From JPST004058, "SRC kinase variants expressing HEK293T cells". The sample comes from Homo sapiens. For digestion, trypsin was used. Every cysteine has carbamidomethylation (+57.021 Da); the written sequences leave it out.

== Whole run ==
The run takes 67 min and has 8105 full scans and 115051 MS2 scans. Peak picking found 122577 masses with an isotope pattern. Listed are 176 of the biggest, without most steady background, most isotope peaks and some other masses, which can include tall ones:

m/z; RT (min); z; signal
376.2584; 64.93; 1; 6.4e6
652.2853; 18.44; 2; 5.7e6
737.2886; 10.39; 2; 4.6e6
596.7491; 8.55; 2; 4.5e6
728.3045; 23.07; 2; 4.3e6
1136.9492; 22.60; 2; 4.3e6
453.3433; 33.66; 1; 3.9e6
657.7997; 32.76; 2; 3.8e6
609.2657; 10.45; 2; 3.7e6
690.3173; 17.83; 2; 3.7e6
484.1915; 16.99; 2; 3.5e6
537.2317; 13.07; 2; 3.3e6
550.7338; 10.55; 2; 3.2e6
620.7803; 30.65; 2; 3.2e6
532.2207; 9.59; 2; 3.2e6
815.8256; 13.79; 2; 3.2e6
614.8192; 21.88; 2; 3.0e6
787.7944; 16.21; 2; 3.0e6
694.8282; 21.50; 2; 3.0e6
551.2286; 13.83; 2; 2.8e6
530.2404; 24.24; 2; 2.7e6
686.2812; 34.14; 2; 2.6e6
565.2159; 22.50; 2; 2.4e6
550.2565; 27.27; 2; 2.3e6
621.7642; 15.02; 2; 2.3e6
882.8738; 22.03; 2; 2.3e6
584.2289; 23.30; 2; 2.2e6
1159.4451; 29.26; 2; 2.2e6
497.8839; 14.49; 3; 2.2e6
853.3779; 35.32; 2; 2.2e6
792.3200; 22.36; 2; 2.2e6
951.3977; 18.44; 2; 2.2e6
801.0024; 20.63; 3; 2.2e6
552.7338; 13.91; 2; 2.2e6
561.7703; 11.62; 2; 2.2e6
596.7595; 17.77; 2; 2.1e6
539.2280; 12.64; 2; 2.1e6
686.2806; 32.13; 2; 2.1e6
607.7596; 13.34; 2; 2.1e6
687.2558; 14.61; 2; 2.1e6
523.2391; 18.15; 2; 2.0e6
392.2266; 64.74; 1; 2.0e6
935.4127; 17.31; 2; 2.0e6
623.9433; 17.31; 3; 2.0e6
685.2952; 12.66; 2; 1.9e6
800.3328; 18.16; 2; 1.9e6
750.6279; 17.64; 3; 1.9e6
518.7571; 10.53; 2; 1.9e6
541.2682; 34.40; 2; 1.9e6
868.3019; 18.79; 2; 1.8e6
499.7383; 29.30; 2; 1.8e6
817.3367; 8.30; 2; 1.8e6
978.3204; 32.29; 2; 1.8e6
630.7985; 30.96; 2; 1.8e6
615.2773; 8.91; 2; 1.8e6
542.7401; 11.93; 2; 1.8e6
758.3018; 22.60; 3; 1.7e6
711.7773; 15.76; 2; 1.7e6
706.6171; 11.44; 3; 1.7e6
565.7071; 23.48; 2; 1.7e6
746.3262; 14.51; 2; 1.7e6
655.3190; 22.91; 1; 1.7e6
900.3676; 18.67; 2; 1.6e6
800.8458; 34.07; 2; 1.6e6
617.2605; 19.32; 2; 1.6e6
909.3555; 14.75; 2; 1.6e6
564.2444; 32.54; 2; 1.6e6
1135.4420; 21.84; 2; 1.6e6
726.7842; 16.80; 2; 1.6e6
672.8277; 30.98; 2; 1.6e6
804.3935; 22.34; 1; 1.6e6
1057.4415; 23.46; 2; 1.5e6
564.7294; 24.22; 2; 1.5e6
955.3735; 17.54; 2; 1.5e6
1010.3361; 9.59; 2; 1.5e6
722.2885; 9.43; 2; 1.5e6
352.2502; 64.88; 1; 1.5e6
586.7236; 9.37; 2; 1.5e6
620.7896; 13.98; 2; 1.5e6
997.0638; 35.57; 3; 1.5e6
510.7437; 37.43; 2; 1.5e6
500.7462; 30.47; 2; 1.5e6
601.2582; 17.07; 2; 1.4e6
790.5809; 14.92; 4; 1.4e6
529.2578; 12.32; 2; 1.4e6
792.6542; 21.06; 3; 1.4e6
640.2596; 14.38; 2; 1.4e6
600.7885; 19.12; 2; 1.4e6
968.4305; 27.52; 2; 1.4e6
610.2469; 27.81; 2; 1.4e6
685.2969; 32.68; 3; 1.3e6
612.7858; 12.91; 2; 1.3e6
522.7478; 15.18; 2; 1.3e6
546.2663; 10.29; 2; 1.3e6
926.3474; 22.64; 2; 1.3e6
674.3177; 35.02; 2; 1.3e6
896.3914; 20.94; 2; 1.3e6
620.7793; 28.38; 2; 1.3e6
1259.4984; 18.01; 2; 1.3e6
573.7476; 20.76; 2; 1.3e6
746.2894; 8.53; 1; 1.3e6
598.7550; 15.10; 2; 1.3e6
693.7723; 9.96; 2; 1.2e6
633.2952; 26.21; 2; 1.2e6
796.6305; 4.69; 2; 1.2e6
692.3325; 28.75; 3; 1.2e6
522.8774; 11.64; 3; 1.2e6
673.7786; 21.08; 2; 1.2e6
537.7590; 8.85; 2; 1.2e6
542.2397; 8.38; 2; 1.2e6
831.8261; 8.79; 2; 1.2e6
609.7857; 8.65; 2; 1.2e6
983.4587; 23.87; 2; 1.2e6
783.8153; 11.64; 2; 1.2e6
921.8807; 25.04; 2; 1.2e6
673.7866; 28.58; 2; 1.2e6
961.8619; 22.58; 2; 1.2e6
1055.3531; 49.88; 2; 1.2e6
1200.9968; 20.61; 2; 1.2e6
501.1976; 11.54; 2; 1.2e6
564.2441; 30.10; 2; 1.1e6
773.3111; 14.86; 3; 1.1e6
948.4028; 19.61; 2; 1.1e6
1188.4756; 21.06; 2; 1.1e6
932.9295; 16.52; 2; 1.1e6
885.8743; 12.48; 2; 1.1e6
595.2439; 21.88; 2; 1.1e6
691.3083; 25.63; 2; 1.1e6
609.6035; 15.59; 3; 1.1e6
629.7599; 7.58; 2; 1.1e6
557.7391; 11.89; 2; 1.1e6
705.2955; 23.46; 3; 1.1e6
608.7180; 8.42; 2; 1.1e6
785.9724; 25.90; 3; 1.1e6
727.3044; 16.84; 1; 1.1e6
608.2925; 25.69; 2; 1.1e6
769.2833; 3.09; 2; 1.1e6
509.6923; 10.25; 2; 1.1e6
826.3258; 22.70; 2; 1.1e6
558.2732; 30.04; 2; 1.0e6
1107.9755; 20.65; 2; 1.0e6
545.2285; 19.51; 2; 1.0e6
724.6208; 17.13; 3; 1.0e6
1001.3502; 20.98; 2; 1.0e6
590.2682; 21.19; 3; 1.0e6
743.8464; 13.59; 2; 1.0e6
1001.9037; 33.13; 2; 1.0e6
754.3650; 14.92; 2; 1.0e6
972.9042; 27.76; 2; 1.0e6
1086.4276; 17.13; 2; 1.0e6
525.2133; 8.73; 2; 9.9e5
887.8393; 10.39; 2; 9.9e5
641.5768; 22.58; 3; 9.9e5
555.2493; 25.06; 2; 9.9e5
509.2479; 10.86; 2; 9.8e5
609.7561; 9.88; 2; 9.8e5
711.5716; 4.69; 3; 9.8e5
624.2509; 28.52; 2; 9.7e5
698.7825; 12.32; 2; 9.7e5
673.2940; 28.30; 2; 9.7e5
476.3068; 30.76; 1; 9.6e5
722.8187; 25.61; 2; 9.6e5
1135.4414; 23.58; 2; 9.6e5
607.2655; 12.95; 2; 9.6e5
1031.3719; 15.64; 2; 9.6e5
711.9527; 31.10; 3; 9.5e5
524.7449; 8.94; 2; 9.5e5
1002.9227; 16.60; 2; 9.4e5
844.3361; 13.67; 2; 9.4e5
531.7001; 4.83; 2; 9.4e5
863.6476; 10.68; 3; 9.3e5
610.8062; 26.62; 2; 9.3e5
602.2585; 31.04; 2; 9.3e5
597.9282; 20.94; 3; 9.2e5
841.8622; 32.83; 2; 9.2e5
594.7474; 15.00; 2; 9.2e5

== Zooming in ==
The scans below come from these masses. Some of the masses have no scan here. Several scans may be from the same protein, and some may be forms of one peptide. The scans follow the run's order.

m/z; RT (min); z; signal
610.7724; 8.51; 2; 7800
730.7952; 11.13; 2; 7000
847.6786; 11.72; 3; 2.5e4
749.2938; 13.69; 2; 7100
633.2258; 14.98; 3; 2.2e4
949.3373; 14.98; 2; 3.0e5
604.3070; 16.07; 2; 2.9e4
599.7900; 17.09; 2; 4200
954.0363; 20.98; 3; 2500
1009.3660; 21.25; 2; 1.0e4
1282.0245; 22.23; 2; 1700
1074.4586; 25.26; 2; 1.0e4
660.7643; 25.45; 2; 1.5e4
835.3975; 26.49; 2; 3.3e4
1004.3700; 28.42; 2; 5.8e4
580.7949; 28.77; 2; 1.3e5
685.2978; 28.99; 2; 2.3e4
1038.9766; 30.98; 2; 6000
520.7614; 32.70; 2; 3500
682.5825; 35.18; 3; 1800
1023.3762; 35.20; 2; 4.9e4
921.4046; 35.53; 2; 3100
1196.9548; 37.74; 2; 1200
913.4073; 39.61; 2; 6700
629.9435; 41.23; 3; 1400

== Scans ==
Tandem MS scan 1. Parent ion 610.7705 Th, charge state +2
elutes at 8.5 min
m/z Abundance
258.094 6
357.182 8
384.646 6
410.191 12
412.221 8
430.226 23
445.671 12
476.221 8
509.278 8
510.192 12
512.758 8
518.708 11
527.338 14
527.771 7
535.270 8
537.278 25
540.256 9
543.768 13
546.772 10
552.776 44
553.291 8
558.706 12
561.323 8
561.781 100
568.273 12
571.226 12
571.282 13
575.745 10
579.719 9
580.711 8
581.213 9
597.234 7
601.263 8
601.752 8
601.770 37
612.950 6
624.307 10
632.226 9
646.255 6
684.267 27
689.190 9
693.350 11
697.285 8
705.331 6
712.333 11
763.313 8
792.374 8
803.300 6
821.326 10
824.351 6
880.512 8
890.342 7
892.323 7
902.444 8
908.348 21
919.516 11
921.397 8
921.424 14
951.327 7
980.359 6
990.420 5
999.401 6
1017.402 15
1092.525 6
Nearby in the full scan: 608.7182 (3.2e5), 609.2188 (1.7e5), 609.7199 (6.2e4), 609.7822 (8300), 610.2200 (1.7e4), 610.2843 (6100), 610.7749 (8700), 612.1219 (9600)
Peak labels:
| m/z | ion |
|---|---|
| 412.221 | y4-H2O |
| 430.226 | y4 |
| 445.671 | y8-H2O++ |
| 510.192 | y9-NH3++ |
| 518.708 | y9++ |
| 537.278 | b5 |
| 561.781 | prec-H3PO4++ |
| 597.234 | y5 |
| 601.770 | prec-H2O++ |
| 624.307 | b6 |
| 684.267 | y6 |
| 803.300 | y7-H2O |
| 821.326 | y7 |
| 890.342 | y8-H2O |
| 908.348 | y8 |
| 999.401 | b9-H2O |
| 1017.402 | b9 |
Top hit: ALQSHSS(ph)PEGK
How sure: 98%
Runners-up: none in contention

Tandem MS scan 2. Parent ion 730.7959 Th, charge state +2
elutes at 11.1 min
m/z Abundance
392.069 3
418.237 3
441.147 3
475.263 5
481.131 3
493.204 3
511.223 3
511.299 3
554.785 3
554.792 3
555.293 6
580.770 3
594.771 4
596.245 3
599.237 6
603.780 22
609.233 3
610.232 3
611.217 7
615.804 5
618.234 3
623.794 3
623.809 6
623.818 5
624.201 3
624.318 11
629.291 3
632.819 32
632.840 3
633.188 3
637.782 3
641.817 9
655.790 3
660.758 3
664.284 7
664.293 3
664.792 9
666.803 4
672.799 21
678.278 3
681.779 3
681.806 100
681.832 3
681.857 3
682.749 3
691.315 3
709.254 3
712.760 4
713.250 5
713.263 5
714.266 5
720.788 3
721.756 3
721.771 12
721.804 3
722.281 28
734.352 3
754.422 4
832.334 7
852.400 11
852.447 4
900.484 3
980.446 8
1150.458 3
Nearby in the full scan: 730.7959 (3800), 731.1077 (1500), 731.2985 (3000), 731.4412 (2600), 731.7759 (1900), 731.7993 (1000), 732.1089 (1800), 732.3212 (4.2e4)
Peak labels:
| m/z | ion |
|---|---|
| 481.131 | b4 |
| 511.223 | b5-H3PO4 |
| 554.792 | y10-H3PO4++ |
| 594.771 | y10-H2O++ |
| 599.237 | y5 |
| 603.780 | y10++ |
| 678.278 | y11-H2O++ |
| 681.806 | prec-H3PO4++ |
| 722.281 | prec-NH3++ |
| 754.422 | y7-H3PO4 |
| 852.400 | y7 |
| 980.446 | y8 |
Top hit: SS(ph)PEQPRPSTS(ph)K
How sure: 40%
Runners-up: SS(ph)PEQPRPS(ph)TSK (confidence 20%); SS(ph)PEQPRPST(ph)SK (confidence 10%); S(ph)SPEQPRPSTS(ph)K (confidence 10%)

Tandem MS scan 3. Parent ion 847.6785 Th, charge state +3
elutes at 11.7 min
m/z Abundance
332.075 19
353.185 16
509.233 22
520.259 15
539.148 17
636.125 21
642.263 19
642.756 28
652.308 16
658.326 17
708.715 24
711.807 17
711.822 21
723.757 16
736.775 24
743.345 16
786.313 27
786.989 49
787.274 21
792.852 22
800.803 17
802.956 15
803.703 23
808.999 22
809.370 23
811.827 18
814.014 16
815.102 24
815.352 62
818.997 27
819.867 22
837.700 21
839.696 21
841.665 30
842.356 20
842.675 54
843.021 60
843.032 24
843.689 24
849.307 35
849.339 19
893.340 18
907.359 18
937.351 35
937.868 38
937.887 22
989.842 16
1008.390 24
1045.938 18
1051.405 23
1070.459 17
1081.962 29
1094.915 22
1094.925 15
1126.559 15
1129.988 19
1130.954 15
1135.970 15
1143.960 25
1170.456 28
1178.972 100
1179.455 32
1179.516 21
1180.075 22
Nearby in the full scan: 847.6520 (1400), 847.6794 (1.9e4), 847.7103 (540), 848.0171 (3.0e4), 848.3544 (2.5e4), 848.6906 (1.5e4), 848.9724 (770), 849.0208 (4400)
Peak labels:
| m/z | ion |
|---|---|
| 353.185 | b4 |
| 509.233 | b6-H2O |
| 711.822 | b15++ |
| 786.313 | y23+++ |
| 809.370 | b10-H2O |
| 841.665 | prec-H2O+++ |
| 849.307 | y15-NH3++ |
| 893.340 | y16++ |
| 1045.938 | y21-H3PO4++ |
| 1051.405 | y20++ |
| 1070.459 | b12 |
| 1094.925 | y21++ |
| 1129.988 | y23-H3PO4++ |
| 1170.456 | y23-NH3++ |
| 1178.972 | y23++ |
Top hit: SPPASSAASADQHSQSGSSS(ph)DNTER
How sure: 30%
Runners-up: SPPASSAASADQHSQSGS(ph)SSDNTER (confidence 25%); SPPASSAASADQHSQSGSS(ph)SDNTER (confidence 20%); SPPASSAASADQHSQS(ph)GSSSDNTER (confidence 10%)

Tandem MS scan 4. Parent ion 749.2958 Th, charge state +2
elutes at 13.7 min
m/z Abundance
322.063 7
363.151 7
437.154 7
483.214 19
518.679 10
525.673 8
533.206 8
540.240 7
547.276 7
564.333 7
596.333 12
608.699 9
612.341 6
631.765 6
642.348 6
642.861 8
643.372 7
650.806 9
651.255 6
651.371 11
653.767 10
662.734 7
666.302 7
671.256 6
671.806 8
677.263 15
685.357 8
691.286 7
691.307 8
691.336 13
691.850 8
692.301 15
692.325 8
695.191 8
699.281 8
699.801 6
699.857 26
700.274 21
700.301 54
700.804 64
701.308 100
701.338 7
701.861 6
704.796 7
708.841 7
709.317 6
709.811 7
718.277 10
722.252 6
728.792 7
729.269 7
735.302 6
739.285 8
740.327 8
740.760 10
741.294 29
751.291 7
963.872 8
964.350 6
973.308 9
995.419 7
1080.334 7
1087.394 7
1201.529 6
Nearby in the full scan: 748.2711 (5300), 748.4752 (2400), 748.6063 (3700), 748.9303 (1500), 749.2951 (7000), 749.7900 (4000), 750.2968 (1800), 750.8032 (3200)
Peak labels: -
Top hit: no confident match

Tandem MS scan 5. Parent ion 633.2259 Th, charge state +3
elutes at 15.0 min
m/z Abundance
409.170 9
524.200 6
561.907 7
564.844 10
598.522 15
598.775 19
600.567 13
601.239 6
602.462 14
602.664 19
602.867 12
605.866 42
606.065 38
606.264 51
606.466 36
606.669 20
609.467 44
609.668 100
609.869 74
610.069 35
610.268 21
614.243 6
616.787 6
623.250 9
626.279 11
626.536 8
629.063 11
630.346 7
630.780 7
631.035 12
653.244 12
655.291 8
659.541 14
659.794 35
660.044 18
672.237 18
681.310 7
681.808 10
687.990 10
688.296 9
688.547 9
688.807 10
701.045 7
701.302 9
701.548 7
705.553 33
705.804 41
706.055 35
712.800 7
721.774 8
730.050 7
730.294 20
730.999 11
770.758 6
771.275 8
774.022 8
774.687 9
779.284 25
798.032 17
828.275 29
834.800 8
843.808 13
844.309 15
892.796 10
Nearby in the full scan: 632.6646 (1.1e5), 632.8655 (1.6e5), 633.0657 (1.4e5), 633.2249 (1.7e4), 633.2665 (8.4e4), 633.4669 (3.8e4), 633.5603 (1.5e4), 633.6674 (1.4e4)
Peak labels:
| m/z | ion |
|---|---|
| 600.567 | prec-H3PO4+++ |
| 672.237 | y12-H3PO4++ |
| 721.774 | y13-H3PO4++ |
| 770.758 | y13++ |
| 779.284 | y14-H3PO4++ |
| 828.275 | y14++ |
| 843.808 | y15-H3PO4++ |
| 844.309 | y7 |
| 892.796 | y15++ |
Top hit: IEDVGS(ph)DEEDDS(ph)GKDK
How sure: 90%
Runners-up: none in contention

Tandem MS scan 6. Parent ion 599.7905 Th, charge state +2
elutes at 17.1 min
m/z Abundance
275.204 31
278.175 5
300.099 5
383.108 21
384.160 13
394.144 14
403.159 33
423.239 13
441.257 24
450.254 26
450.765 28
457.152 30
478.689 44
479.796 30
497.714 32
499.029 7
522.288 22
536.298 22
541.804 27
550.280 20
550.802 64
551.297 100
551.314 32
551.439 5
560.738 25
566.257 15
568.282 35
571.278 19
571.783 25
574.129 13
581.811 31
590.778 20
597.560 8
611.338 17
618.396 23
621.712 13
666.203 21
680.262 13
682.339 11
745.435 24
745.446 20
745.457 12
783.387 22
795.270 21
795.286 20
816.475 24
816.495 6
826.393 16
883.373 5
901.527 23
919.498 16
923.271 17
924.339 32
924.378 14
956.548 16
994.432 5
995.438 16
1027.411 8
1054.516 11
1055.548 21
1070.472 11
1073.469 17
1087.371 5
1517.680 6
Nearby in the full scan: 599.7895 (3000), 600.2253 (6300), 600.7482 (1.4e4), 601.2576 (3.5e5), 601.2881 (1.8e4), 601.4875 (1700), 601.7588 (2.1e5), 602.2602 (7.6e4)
Peak labels:
| m/z | ion |
|---|---|
| 275.204 | y2 |
| 522.288 | y10-H3PO4++ |
| 550.802 | prec-H3PO4++ |
| 571.278 | y10++ |
| 571.783 | y10++ isotope |
| 590.778 | prec-H2O++ |
| 745.446 | y6 |
| 816.475 | y7 |
| 826.393 | b9-H3PO4 |
| 924.378 | b9 |
| 956.548 | y9-H3PO4 |
| 1054.516 | y9 |
Top hit: GSGT(ph)AEVELKK
How sure: 90%
Runners-up: GS(ph)GTAEVELKK (confidence 5%)

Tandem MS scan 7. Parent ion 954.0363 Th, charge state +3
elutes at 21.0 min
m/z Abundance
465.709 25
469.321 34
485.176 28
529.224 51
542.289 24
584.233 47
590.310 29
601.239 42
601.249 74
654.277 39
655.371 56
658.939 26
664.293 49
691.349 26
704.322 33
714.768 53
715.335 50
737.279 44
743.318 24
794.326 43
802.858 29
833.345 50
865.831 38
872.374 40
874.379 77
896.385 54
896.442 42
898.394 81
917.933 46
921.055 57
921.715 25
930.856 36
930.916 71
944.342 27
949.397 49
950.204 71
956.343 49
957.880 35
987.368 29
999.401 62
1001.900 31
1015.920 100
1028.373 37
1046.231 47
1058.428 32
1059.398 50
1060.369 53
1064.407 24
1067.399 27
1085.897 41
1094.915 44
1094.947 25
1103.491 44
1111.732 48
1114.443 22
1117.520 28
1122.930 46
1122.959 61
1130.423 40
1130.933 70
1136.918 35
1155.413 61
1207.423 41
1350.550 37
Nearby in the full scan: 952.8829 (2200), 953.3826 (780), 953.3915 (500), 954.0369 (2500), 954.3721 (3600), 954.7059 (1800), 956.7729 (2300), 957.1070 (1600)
Peak labels:
| m/z | ion |
|---|---|
| 601.249 | b6 |
| 654.277 | b7-H2O |
| 691.349 | y7 |
| 737.279 | y14++ |
| 743.318 | b8 |
| 865.831 | y16++ |
| 872.374 | b9 |
| 1059.398 | y19++ |
| 1085.897 | y20-H2O++ |
| 1094.915 | y20++ |
| 1130.423 | y21++ |
| 1130.933 | y21++ isotope |
Top hit: EDAEGVAAEEEQEGDS(ph)GEQETGATDAR
How sure: 35%
Runners-up: EDAEGVAAEEEQEGDSGEQET(ph)GATDAR (confidence 15%)

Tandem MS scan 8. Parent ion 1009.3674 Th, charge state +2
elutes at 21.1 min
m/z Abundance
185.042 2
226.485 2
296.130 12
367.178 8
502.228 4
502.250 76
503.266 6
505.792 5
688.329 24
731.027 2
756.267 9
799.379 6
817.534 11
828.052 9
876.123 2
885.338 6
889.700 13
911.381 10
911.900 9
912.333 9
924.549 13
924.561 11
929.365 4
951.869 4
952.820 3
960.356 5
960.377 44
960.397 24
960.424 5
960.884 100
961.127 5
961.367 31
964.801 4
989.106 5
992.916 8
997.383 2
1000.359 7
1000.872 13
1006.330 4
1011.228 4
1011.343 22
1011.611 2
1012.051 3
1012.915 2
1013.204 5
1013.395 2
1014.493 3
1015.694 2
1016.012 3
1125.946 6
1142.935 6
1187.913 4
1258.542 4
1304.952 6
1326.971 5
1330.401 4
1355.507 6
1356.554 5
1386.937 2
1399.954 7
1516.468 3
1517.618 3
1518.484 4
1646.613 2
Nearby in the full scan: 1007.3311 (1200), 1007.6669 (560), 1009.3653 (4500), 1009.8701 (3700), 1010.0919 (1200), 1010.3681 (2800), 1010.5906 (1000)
Peak labels:
| m/z | ion |
|---|---|
| 296.130 | b3 |
| 367.178 | b4 |
| 502.250 | y4 |
| 688.329 | y5 |
| 912.333 | y14++ |
| 960.377 | prec-H3PO4++ |
| 960.884 | prec-H3PO4++ isotope |
| 1000.359 | prec-H2O++ |
| 1330.401 | b11 |
| 1355.507 | y10 |
| 1516.468 | b12 |
Top hit: GHTAS(ph)ES(ph)DEQQWPEEK
How sure: 85%
Runners-up: none in contention

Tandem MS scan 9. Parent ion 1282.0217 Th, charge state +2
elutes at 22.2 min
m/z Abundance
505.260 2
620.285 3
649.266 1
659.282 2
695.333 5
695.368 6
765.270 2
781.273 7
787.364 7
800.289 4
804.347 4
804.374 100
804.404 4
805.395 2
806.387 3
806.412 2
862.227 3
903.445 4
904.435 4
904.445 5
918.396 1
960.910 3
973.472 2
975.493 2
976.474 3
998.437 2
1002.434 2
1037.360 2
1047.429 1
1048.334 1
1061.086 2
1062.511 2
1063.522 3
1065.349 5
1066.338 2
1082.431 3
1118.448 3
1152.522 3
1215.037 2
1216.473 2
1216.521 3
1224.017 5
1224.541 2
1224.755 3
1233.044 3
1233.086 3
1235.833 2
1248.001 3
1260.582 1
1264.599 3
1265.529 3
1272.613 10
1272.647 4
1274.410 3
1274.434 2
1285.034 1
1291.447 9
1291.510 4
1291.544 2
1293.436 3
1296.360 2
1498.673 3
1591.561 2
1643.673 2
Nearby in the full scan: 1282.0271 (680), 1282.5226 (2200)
Peak labels:
| m/z | ion |
|---|---|
| 505.260 | y5 |
| 620.285 | y6 |
| 804.374 | y8 |
| 903.445 | y9 |
| 960.910 | y19++ |
| 1037.360 | a10 |
| 1048.334 | b10-NH3 |
| 1065.349 | b10 |
| 1233.044 | prec-H3PO4++ |
| 1272.613 | y13 |
| 1274.410 | b12-NH3 |
| 1291.447 | b12 |
| 1498.673 | y15 |
Top hit: (pyro)-QENSSNSS(ph)PAPEPNSAVPSDGTEAK
How sure: 70%
Runners-up: (pyro)-QENSSNS(ph)SPAPEPNSAVPSDGTEAK (confidence 15%)

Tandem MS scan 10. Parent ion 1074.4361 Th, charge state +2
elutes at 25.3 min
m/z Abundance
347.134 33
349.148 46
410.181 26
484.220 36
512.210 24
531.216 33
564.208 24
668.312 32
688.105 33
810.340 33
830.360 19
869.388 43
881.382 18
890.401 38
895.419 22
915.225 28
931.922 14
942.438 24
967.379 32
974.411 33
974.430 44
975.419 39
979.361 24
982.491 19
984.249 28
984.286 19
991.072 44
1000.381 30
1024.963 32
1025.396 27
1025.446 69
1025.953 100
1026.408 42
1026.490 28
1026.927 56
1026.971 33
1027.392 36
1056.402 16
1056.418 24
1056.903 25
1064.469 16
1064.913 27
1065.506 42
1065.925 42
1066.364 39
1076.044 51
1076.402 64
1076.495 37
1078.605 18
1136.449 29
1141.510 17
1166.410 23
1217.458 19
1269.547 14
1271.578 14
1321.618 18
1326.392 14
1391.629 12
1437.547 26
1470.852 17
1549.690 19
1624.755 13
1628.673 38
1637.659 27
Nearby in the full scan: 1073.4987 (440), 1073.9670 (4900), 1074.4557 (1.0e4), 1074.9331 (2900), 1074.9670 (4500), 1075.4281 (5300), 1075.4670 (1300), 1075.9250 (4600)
Peak labels:
| m/z | ion |
|---|---|
| 349.148 | b3 |
| 484.220 | a4 |
| 512.210 | b4 |
| 967.379 | b9-H2O |
| 975.419 | y9 |
| 1025.446 | prec-H3PO4++ |
| 1025.953 | prec-H3PO4++ isotope |
| 1065.506 | y11-H3PO4 |
| 1065.925 | prec-NH3++ |
Top hit: SFNYSPN(deam)SSTSEVS(ph)STSASK
How sure: 50%
Runners-up: none in contention

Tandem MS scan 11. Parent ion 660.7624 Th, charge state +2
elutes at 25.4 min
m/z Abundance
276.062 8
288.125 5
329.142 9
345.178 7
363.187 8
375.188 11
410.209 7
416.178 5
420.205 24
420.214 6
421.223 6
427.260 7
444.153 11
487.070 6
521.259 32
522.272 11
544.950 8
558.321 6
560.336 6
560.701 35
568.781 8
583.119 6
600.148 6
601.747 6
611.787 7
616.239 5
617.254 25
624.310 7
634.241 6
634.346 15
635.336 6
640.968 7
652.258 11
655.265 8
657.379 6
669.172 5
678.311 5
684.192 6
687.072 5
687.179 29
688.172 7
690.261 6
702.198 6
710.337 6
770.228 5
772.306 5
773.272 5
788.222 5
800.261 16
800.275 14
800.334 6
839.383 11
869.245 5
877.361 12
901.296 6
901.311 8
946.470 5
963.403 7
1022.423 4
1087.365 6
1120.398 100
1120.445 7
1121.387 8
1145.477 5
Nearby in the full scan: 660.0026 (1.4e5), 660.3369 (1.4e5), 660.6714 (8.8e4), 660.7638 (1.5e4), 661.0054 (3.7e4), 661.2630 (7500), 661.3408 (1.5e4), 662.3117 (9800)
Peak labels:
| m/z | ion |
|---|---|
| 345.178 | y3-H2O |
| 363.187 | y3 |
| 420.205 | y4 |
| 444.153 | b3 |
| 521.259 | y5 |
| 560.701 | y8++ |
| 600.148 | int(IY(ph)Y(ph)) |
| 617.254 | y9++ |
| 634.346 | y6 |
| 652.258 | prec-NH3++ |
| 669.172 | b4-H2O |
| 687.179 | b4 |
| 800.261 | b5 |
| 877.361 | y7 |
| 901.311 | b6 |
| 1087.365 | b8 |
| 1120.398 | y8 |
Top hit: SIY(ph)Y(ph)ITGESK
How sure: 99%
Runners-up: none in contention

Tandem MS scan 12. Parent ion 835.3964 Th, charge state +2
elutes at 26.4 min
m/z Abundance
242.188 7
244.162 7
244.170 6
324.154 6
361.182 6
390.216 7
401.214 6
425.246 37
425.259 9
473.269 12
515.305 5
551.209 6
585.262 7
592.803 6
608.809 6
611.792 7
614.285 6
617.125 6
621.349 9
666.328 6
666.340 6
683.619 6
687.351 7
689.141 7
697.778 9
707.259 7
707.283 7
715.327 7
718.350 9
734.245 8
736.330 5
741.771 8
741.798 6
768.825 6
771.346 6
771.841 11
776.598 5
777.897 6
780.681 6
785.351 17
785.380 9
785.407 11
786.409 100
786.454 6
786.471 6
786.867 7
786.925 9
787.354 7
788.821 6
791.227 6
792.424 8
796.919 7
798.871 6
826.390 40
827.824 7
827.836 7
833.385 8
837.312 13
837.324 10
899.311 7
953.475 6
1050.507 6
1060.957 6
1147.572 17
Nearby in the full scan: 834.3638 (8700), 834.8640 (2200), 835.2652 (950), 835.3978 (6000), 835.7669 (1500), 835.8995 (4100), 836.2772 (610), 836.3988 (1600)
Peak labels:
| m/z | ion |
|---|---|
| 242.188 | b2 |
| 244.162 | y2 |
| 425.246 | b4-H3PO4 |
| 473.269 | y4 |
| 771.346 | y13++ |
| 771.841 | y13++ isotope |
| 786.409 | prec-H3PO4++ |
| 792.424 | y7 |
| 826.390 | prec-H2O++ |
| 1050.507 | y9 |
| 1147.572 | y10 |
Top hit: KLNS(ph)PEETAFQTPK
How sure: 99%
Runners-up: none in contention

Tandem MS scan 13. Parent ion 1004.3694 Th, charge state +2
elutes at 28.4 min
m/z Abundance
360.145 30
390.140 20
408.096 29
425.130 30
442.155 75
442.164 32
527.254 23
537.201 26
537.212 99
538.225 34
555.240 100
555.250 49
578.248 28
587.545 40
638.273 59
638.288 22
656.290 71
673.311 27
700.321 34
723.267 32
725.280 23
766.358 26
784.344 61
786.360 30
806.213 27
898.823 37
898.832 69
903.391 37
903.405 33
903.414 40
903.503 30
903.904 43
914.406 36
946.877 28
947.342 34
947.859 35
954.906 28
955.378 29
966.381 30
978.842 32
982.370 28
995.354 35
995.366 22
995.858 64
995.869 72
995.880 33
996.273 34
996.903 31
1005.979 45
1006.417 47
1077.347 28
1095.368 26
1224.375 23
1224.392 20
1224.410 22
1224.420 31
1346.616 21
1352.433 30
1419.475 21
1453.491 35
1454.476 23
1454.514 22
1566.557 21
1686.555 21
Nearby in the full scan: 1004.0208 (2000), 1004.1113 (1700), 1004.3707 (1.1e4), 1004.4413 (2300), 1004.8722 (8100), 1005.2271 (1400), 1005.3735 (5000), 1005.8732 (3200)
Peak labels:
| m/z | ion |
|---|---|
| 390.140 | y2 |
| 425.130 | b4-NH3 |
| 442.155 | b4 |
| 537.212 | y3 |
| 538.225 | b5-NH3 |
| 555.240 | b5 |
| 638.273 | b6-H2O |
| 656.290 | b6 |
| 723.267 | y5 |
| 784.344 | b7 |
| 898.823 | y13++ |
| 947.342 | y14++ |
| 955.378 | prec-H3PO4++ |
| 995.366 | prec-H2O++ |
| 995.858 | prec-NH3++ |
| 1077.347 | y7-H2O |
| 1095.368 | y7 |
| 1224.392 | y8 |
| 1352.433 | y9 |
| 1453.491 | y10 |
| 1454.514 | b12-NH3 |
| 1566.557 | y11 |
Top hit: NPDDITQEEY(ph)GEFY(ph)K
How sure: 99%
Runners-up: none in contention

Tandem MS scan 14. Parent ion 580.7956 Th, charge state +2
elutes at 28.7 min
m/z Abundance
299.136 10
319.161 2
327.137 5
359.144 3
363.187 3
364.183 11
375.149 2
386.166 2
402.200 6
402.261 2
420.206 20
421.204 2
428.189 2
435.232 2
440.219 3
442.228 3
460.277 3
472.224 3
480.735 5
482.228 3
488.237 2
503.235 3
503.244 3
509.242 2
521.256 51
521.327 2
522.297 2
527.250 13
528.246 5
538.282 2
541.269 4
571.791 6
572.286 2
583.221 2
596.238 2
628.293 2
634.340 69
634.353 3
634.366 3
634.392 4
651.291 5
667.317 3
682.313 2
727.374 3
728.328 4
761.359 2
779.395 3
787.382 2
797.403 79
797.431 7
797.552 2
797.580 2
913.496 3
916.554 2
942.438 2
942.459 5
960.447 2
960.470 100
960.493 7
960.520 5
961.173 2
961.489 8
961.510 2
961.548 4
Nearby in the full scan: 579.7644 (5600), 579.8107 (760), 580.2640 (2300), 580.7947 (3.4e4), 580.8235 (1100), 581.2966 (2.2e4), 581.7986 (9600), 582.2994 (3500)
Compared with scan 11, the neutral mass is about 159.93 Da lighter. The peaks in common include scan 11's y3, y4, y5 and y6. Shifted by that mass, divided by the ion's charge: that scan's b4 to 527.250, y8 to 960.470, y8++ to 480.735.
Peak labels:
| m/z | ion |
|---|---|
| 363.187 | y3 |
| 364.183 | b3 |
| 375.149 | int(TGES) |
| 402.200 | y4-H2O |
| 420.206 | y4 |
| 440.219 | int(IYY) |
| 472.224 | y8-NH3++ |
| 480.735 | y8++ |
| 503.244 | y5-H2O |
| 509.242 | b4-H2O |
| 521.256 | y5 |
| 527.250 | b4 |
| 541.269 | int(YYIT) |
| 571.791 | prec-H2O++ |
| 572.286 | prec-NH3++ |
| 634.340 | y6 |
| 779.395 | y7-H2O |
| 797.403 | y7 |
| 942.459 | y8-H2O |
| 960.470 | y8 |
Top hit: SIYYITGESK
How sure: 99%
Runners-up: none in contention

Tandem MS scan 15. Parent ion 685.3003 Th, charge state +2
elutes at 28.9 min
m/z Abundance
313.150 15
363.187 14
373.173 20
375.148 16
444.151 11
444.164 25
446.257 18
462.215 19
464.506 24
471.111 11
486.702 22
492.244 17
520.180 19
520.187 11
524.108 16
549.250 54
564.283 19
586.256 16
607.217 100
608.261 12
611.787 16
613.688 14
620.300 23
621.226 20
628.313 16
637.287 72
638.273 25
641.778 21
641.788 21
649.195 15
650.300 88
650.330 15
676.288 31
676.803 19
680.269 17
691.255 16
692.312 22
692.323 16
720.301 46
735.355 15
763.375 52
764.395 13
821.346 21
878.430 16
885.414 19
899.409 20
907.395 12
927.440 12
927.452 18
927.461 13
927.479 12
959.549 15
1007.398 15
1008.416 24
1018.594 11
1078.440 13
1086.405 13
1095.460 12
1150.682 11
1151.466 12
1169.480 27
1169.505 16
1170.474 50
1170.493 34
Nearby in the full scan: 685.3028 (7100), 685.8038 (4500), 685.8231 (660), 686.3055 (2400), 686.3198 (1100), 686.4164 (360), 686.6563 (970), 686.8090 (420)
Relative to scan 11, this peptide measures about 49.08 Da heavier. Shared peaks include scan 11's b3. Shifted by that mass, divided by the ion's charge: that scan's y8 to 1169.480 (y9 here), y9++ to 641.788 (y10++ here).
Peak labels:
| m/z | ion |
|---|---|
| 363.187 | y3 |
| 375.148 | int(TGES) |
| 444.151 | b3 |
| 520.187 | int(IY(ph)Y) |
| 549.250 | y5 |
| 607.217 | b4 |
| 641.788 | y10++ |
| 650.300 | y6 |
| 676.288 | prec-H2O++ |
| 720.301 | b5 |
| 763.375 | y7 |
| 821.346 | b6 |
| 1007.398 | b8 |
| 1151.466 | y9-H2O |
| 1169.480 | y9 |
| 1170.493 | y9 isotope |
Top hit: SIY(ph)YITGESKE
How sure: 90%
Runners-up: SIYY(ph)ITGESKE (confidence 10%)

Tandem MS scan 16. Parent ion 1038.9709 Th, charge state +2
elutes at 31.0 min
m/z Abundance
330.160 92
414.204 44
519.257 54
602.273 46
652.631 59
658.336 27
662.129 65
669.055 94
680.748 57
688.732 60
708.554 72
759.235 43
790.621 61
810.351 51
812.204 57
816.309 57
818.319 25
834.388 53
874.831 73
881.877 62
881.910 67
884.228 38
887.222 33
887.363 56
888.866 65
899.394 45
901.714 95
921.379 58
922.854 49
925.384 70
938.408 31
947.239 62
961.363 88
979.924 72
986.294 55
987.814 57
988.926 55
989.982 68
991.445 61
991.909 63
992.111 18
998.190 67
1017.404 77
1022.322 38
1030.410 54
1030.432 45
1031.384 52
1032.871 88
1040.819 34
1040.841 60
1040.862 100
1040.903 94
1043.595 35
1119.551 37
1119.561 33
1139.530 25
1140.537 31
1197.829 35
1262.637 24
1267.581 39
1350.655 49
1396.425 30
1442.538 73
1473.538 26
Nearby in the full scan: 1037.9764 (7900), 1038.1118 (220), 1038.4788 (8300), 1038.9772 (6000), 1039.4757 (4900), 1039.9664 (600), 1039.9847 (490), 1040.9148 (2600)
Peak labels:
| m/z | ion |
|---|---|
| 810.351 | b7 |
| 816.309 | y6 |
| 921.379 | b8-NH3 |
| 938.408 | b8 |
| 989.982 | prec-H3PO4++ |
| 1139.530 | y9 |
| 1140.537 | y9 isotope |
| 1267.581 | y10 |
Top hit: LSDTTEYQPILSSY(ph)SHR
How sure: 35%
Runners-up: LSDTTEYQPILSSYS(ph)HR (confidence 10%); LSDTTEYQPILSS(ph)YSHR (confidence 10%)

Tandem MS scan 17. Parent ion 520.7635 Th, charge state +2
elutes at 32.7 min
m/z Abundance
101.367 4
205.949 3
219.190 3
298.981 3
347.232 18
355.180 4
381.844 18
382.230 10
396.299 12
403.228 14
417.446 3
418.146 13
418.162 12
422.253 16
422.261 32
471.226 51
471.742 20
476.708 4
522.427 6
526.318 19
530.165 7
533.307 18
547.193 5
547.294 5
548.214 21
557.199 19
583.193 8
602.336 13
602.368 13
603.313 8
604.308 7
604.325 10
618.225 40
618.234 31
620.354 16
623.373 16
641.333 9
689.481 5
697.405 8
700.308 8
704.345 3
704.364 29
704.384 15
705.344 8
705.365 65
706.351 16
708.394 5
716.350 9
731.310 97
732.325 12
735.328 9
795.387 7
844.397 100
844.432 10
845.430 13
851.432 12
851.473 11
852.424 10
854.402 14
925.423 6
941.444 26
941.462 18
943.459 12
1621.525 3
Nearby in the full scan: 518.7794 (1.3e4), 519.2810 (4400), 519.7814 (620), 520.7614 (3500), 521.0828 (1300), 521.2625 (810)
Peak labels:
| m/z | ion |
|---|---|
| 418.146 | y2 |
| 471.226 | y7++ |
| 530.165 | y3-NH3 |
| 547.193 | y3 |
| 557.199 | int(LAEY(ph)) |
| 618.225 | y4 |
| 623.373 | b6 |
| 731.310 | y5 |
| 844.397 | y6 |
| 941.444 | y7 |
Top hit: VPLLAEY(ph)R
How sure: 99%
Runners-up: none in contention

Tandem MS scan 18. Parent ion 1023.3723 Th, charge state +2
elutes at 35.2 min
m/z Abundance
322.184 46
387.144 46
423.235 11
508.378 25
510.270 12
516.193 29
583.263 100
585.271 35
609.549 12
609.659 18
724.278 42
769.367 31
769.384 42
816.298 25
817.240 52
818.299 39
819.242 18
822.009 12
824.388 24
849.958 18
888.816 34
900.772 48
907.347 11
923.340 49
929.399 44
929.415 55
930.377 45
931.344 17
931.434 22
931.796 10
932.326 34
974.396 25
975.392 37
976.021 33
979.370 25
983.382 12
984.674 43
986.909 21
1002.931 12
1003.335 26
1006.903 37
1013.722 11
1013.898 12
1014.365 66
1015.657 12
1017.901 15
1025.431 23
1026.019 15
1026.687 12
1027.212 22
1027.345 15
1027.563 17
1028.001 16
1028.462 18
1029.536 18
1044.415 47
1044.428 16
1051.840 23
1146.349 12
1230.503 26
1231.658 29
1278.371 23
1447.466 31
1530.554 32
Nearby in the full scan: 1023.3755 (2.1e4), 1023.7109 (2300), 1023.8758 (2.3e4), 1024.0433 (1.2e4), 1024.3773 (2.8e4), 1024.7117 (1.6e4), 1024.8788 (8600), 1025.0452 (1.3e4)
Peak labels:
| m/z | ion |
|---|---|
| 322.184 | y2 |
| 387.144 | b4 |
| 423.235 | y3 |
| 516.193 | b5 |
| 583.263 | y4 |
| 769.367 | y6 |
| 929.399 | y7 |
| 931.344 | y14++ |
| 974.396 | prec-H3PO4++ |
| 1014.365 | prec-H2O++ |
| 1044.428 | y8 |
| 1230.503 | y9 |
| 1530.554 | y11 |
Top hit: PSSDEGY(ph)WDCSVCTFR
How sure: 99%
Runners-up: none in contention

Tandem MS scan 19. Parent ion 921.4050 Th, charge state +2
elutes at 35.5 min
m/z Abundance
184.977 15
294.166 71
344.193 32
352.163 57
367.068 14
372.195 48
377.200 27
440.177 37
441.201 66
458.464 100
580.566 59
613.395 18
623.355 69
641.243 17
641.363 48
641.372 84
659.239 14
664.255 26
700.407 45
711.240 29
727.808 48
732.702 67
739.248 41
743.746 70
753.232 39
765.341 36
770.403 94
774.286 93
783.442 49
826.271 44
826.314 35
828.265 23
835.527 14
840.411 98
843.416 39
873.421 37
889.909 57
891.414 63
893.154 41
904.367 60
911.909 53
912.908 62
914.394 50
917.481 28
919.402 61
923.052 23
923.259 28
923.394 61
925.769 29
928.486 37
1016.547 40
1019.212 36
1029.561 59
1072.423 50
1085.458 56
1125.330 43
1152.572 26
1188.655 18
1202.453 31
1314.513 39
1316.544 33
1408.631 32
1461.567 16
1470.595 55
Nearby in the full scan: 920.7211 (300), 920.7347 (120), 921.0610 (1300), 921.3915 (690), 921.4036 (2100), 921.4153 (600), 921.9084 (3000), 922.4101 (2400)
Peak labels:
| m/z | ion |
|---|---|
| 344.193 | a3 |
| 372.195 | b3 |
| 623.355 | b6-H2O |
| 641.363 | b6 |
| 739.248 | y5 |
| 770.403 | b7 |
| 826.271 | y6 |
| 912.908 | prec-NH3++ |
| 917.481 | b8 |
| 1016.547 | b9 |
| 1072.423 | y8 |
| 1314.513 | y10 |
| 1470.595 | y12 |
Top hit: KNEGVIEFVSY(ph)SDM(ox)K
How sure: 98%
Runners-up: none in contention

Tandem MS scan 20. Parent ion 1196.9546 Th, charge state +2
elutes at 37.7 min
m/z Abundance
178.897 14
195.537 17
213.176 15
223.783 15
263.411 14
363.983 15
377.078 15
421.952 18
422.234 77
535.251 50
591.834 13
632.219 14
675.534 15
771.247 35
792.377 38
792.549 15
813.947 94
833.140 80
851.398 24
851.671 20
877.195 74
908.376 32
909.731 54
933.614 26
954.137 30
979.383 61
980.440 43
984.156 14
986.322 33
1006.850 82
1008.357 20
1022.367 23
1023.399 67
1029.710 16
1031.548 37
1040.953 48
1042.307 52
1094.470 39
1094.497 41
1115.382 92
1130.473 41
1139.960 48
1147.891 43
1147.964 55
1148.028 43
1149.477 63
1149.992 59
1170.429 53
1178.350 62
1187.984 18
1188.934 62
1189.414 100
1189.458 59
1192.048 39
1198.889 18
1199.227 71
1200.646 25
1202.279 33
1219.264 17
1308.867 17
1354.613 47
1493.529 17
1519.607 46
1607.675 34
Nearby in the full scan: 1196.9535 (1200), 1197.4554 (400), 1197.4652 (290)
Peak labels:
| m/z | ion |
|---|---|
| 771.247 | b7-NH3 |
| 792.377 | y7 |
| 980.440 | y9 |
| 1042.307 | b9 |
Top hit: ENENDGESS(ph)VGTNMGWADAMAK
How sure: 30%
Runners-up: ENENDGES(ph)SVGTNMGWADAMAK (confidence 30%)

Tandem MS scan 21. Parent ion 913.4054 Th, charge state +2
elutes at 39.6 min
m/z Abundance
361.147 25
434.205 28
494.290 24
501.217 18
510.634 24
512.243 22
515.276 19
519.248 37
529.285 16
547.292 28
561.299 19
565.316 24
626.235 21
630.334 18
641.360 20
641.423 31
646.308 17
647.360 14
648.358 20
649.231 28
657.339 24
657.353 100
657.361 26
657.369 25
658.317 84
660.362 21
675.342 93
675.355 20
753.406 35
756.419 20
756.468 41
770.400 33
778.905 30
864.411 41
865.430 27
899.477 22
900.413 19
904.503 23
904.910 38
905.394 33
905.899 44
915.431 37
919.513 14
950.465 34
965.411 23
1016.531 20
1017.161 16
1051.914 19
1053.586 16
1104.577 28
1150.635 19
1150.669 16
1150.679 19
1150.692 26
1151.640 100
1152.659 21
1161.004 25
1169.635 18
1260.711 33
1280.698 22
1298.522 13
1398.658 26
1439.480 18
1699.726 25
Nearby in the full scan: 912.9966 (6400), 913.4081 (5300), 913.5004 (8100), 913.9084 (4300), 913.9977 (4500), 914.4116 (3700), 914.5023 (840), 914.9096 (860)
Peak labels:
| m/z | ion |
|---|---|
| 641.360 | b6 |
| 770.400 | b7 |
| 864.411 | prec-H3PO4++ |
| 899.477 | b8-H2O |
| 904.910 | prec-NH3++ |
| 1016.531 | b9 |
| 1298.522 | y10 |
Top hit: KNEGVIEFVS(ph)YSDMK
How sure: 50%
Runners-up: KNEGVIEFVSYS(ph)DMK (confidence 30%); KNEGVIEFVSY(ph)SDMK (confidence 10%)

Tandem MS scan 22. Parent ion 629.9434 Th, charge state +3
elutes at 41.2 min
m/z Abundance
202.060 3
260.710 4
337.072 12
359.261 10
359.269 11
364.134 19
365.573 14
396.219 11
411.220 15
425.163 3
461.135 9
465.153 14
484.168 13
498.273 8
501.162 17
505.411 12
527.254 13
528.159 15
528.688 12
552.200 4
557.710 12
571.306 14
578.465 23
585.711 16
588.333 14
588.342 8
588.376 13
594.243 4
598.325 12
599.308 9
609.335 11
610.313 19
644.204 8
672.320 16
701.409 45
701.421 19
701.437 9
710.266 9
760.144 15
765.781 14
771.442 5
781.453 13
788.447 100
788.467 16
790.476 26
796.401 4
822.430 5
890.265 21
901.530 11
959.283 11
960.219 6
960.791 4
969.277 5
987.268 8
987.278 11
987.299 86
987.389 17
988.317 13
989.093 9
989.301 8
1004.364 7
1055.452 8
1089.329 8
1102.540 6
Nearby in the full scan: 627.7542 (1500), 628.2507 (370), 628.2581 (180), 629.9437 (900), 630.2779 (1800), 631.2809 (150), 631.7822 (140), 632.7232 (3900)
Peak labels:
| m/z | ion |
|---|---|
| 359.269 | y3 |
| 528.159 | b3 |
| 571.306 | y5-NH3 |
| 588.333 | y5 |
| 672.320 | y12-NH3++ |
| 701.421 | y6 |
| 788.447 | y7 |
| 901.530 | y8 |
| 959.283 | a7 |
| 969.277 | b7-H2O |
| 987.278 | b7 |
Top hit: Y(ph)FHDDDNLSLNDLVK
How sure: 90%
Runners-up: none in contention

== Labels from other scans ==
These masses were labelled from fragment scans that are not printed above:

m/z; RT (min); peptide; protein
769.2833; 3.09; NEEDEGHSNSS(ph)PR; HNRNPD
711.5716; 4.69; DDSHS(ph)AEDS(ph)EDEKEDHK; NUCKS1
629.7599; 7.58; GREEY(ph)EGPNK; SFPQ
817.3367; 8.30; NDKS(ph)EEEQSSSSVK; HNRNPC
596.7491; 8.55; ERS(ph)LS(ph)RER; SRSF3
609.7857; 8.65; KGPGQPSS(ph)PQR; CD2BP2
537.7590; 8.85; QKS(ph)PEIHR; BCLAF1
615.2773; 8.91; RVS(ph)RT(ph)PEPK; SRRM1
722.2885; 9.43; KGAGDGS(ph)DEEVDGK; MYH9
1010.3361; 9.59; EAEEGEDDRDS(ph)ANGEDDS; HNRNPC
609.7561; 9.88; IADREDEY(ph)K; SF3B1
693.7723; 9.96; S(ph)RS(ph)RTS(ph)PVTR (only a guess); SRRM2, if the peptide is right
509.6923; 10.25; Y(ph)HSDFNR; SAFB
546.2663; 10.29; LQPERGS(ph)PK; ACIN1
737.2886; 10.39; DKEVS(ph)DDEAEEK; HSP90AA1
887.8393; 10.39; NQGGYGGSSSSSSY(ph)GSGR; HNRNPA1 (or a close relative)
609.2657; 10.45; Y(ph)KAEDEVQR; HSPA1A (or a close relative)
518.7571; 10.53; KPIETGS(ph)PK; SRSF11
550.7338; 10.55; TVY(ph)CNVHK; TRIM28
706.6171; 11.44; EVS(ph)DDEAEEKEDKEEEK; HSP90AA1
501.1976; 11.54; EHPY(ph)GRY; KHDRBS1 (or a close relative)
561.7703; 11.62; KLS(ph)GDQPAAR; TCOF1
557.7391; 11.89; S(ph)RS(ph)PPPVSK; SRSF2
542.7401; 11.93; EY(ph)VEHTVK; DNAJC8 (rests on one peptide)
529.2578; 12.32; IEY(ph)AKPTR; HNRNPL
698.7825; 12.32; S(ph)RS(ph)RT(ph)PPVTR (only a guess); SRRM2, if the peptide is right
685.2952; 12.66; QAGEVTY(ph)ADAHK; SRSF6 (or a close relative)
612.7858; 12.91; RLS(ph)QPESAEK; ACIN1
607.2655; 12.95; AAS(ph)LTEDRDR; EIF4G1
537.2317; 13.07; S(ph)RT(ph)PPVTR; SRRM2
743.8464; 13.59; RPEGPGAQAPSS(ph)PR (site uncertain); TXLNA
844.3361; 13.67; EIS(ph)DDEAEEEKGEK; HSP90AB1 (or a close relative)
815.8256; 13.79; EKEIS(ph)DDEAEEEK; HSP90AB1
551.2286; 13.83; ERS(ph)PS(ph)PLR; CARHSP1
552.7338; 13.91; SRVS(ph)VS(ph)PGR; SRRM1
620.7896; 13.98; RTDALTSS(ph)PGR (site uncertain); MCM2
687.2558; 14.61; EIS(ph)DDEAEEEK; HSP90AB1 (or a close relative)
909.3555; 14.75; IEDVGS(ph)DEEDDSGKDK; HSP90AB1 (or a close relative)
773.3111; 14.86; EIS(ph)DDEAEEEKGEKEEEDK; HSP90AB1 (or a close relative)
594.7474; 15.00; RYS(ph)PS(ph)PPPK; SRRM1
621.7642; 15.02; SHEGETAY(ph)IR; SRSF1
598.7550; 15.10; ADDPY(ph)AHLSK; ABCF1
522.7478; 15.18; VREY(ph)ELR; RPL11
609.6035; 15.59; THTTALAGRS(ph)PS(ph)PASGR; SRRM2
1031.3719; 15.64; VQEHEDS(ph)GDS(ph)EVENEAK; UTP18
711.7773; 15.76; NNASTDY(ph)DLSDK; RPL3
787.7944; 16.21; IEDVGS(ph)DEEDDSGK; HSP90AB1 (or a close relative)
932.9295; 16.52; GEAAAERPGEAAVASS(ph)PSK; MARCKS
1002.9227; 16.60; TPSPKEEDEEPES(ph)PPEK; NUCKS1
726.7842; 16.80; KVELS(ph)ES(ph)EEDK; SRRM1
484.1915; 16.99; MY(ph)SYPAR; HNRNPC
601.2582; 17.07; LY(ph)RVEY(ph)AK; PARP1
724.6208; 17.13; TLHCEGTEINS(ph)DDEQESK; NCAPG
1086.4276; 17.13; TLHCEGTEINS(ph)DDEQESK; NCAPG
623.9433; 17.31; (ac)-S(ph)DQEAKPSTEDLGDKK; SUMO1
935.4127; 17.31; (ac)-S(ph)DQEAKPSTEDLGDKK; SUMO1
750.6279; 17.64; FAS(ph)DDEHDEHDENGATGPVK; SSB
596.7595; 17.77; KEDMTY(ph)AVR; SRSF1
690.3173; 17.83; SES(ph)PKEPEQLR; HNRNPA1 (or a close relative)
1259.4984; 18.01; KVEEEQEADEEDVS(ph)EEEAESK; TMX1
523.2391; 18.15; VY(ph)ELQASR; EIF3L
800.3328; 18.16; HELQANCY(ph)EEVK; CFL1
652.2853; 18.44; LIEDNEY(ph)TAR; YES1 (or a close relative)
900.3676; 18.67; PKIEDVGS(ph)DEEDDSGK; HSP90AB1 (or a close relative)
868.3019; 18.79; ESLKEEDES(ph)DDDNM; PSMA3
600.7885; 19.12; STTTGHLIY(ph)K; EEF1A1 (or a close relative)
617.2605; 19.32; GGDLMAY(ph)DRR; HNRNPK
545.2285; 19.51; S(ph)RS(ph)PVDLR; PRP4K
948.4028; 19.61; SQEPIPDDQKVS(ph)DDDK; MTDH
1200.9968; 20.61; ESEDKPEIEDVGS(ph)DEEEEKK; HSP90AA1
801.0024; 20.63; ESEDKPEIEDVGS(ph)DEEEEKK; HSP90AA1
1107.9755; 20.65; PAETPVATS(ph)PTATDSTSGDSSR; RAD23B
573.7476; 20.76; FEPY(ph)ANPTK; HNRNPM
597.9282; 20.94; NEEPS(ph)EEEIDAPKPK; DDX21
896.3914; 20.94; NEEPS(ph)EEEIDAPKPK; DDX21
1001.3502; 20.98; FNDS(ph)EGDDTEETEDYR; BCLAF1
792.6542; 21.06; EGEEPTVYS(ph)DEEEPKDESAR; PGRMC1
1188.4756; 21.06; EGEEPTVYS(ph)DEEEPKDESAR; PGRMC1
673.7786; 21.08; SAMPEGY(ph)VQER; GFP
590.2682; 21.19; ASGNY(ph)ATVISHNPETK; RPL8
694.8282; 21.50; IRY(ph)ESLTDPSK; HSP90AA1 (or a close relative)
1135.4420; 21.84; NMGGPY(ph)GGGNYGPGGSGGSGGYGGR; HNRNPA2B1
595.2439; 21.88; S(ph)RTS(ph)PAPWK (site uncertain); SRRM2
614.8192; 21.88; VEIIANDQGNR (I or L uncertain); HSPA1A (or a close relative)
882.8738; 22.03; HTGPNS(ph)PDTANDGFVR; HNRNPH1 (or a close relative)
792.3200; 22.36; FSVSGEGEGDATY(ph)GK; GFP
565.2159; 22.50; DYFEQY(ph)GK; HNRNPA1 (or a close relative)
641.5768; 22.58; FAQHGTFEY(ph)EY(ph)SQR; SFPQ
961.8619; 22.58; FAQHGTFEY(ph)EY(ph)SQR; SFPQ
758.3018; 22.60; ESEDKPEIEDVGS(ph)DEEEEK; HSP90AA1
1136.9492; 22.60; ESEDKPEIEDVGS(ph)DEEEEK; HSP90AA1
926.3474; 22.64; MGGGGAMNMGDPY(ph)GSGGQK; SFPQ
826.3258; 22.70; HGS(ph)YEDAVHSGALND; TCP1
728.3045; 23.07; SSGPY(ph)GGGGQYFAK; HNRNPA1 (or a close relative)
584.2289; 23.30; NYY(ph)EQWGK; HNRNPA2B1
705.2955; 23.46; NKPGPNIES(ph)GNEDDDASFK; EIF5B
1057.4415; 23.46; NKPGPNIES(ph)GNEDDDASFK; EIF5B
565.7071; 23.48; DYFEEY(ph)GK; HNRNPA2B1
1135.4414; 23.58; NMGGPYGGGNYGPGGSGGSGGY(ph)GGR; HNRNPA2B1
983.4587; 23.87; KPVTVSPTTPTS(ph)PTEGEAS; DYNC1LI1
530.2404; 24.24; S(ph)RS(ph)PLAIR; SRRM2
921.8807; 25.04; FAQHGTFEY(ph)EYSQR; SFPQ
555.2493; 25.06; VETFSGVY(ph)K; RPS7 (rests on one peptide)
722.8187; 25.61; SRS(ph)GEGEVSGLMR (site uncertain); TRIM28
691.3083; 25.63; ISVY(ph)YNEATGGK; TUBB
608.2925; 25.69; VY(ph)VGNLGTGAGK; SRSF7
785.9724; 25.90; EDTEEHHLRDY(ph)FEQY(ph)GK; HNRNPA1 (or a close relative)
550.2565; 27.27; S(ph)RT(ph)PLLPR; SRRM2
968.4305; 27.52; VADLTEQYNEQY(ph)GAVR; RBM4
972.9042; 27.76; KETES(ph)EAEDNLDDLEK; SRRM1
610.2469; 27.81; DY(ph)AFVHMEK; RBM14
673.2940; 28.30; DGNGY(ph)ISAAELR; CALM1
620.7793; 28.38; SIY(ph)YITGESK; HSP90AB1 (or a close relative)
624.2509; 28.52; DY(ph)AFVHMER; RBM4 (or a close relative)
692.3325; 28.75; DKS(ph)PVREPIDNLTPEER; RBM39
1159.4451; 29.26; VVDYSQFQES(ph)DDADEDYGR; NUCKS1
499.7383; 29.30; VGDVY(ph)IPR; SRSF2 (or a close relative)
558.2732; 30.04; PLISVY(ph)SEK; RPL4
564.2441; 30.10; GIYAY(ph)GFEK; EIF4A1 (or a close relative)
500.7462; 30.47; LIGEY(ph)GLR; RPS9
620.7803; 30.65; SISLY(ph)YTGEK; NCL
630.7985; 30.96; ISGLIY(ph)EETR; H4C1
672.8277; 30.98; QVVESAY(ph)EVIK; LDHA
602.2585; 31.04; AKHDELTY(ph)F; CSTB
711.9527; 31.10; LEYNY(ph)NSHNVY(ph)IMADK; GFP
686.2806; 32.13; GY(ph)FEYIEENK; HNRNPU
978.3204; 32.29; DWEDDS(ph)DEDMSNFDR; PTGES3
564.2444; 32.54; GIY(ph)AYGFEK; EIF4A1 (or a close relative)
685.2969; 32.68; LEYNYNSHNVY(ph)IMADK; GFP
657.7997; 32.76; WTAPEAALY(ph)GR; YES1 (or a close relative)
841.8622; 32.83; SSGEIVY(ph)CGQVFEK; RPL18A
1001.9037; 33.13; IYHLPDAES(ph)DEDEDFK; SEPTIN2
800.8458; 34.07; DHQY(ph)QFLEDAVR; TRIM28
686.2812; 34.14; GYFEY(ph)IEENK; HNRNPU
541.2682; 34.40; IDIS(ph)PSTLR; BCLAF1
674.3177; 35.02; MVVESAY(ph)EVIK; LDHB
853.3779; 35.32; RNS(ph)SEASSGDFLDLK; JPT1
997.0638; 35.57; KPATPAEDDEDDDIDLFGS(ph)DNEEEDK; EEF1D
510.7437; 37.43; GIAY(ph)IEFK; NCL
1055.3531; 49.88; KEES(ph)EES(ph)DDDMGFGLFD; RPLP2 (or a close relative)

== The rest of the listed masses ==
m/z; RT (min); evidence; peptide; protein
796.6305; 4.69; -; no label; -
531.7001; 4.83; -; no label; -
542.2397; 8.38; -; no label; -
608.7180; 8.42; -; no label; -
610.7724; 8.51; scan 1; ALQSHSS(ph)PEGK; PNKD (or a close relative)
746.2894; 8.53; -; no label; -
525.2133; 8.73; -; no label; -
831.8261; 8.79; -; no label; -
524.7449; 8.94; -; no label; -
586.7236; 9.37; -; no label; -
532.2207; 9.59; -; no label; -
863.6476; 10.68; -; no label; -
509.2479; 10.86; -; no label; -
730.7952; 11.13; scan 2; SS(ph)PEQPRPSTS(ph)K (only a guess); PML, if the peptide is right
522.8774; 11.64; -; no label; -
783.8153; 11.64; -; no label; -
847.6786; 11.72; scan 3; SPPASSAASADQHSQSGSSS(ph)DNTER (site uncertain); YAF2
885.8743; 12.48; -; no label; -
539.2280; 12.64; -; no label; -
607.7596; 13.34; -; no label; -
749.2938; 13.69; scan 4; no label; -
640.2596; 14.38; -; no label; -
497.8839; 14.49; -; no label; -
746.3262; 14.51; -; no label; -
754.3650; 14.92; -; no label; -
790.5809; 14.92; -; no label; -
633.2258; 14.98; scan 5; IEDVGS(ph)DEEDDS(ph)GKDK; HSP90AB1 (or a close relative)
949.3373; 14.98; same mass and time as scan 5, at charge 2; IEDVGS(ph)DEEDDS(ph)GKDK; HSP90AB1 (or a close relative)
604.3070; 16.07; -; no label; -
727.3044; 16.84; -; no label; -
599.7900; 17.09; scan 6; GSGT(ph)AEVELKK (site uncertain); PKM
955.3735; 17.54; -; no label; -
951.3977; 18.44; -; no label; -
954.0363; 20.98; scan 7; EDAEGVAAEEEQEGDS(ph)GEQETGATDAR (only a guess); DNAJC1, if the peptide is right
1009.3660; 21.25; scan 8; GHTAS(ph)ES(ph)DEQQWPEEK; PDS5B
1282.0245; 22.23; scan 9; (pyro)-QENSSNSS(ph)PAPEPNSAVPSDGTEAK (site uncertain); BCL7A
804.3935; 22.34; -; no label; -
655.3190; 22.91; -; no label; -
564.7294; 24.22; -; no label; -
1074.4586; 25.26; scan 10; SFNYSPN(deam)SSTSEVS(ph)STSASK (only a guess); RPRD2, if the peptide is right
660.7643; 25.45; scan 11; SIY(ph)Y(ph)ITGESK; HSP90AB1 (or a close relative)
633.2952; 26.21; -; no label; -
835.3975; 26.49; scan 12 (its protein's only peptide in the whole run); KLNS(ph)PEETAFQTPK; NDC1 (rests on one peptide)
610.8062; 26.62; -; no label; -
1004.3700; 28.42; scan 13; NPDDITQEEY(ph)GEFY(ph)K; HSP90AB1
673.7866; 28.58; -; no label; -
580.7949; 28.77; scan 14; SIYYITGESK; HSP90AB1 (or a close relative)
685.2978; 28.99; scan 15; SIY(ph)YITGESKE (site uncertain); HSP90AB1 (or a close relative)
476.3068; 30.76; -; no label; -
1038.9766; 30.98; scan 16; LSDTTEYQPILSSY(ph)SHR (only a guess); RPRD2, if the peptide is right
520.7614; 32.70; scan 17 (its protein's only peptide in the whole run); VPLLAEY(ph)R; CCDC22 (rests on one peptide)
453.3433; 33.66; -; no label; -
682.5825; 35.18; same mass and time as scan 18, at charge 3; PSSDEGY(ph)WDCSVCTFR; YAF2
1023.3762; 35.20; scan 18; PSSDEGY(ph)WDCSVCTFR; YAF2
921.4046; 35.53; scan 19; KNEGVIEFVSY(ph)SDM(ox)K; SRSF4
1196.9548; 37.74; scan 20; ENENDGESS(ph)VGTNMGWADAMAK (only a guess); RRP15, if the peptide is right
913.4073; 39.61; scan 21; KNEGVIEFVS(ph)YSDMK (site uncertain); SRSF4
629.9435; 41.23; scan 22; Y(ph)FHDDDNLSLNDLVK; CWF19L2
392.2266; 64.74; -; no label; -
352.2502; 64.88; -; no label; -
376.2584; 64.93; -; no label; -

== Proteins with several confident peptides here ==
- Scans 3 and 18: 2 peptides of YY1-associated factor 2 (YAF2, Q8IY57). These scans cover residues 16-31 and 136-160 of its 180 residues.
- Scans 5, 11, 13, 14 and 15: 4 peptides of Heat shock protein HSP 90-beta (HSP90AB1, P08238). These scans cover residues 250-265, 292-306 and 482-492 of its 724 residues. 3 of the peptides could also come from a close relative.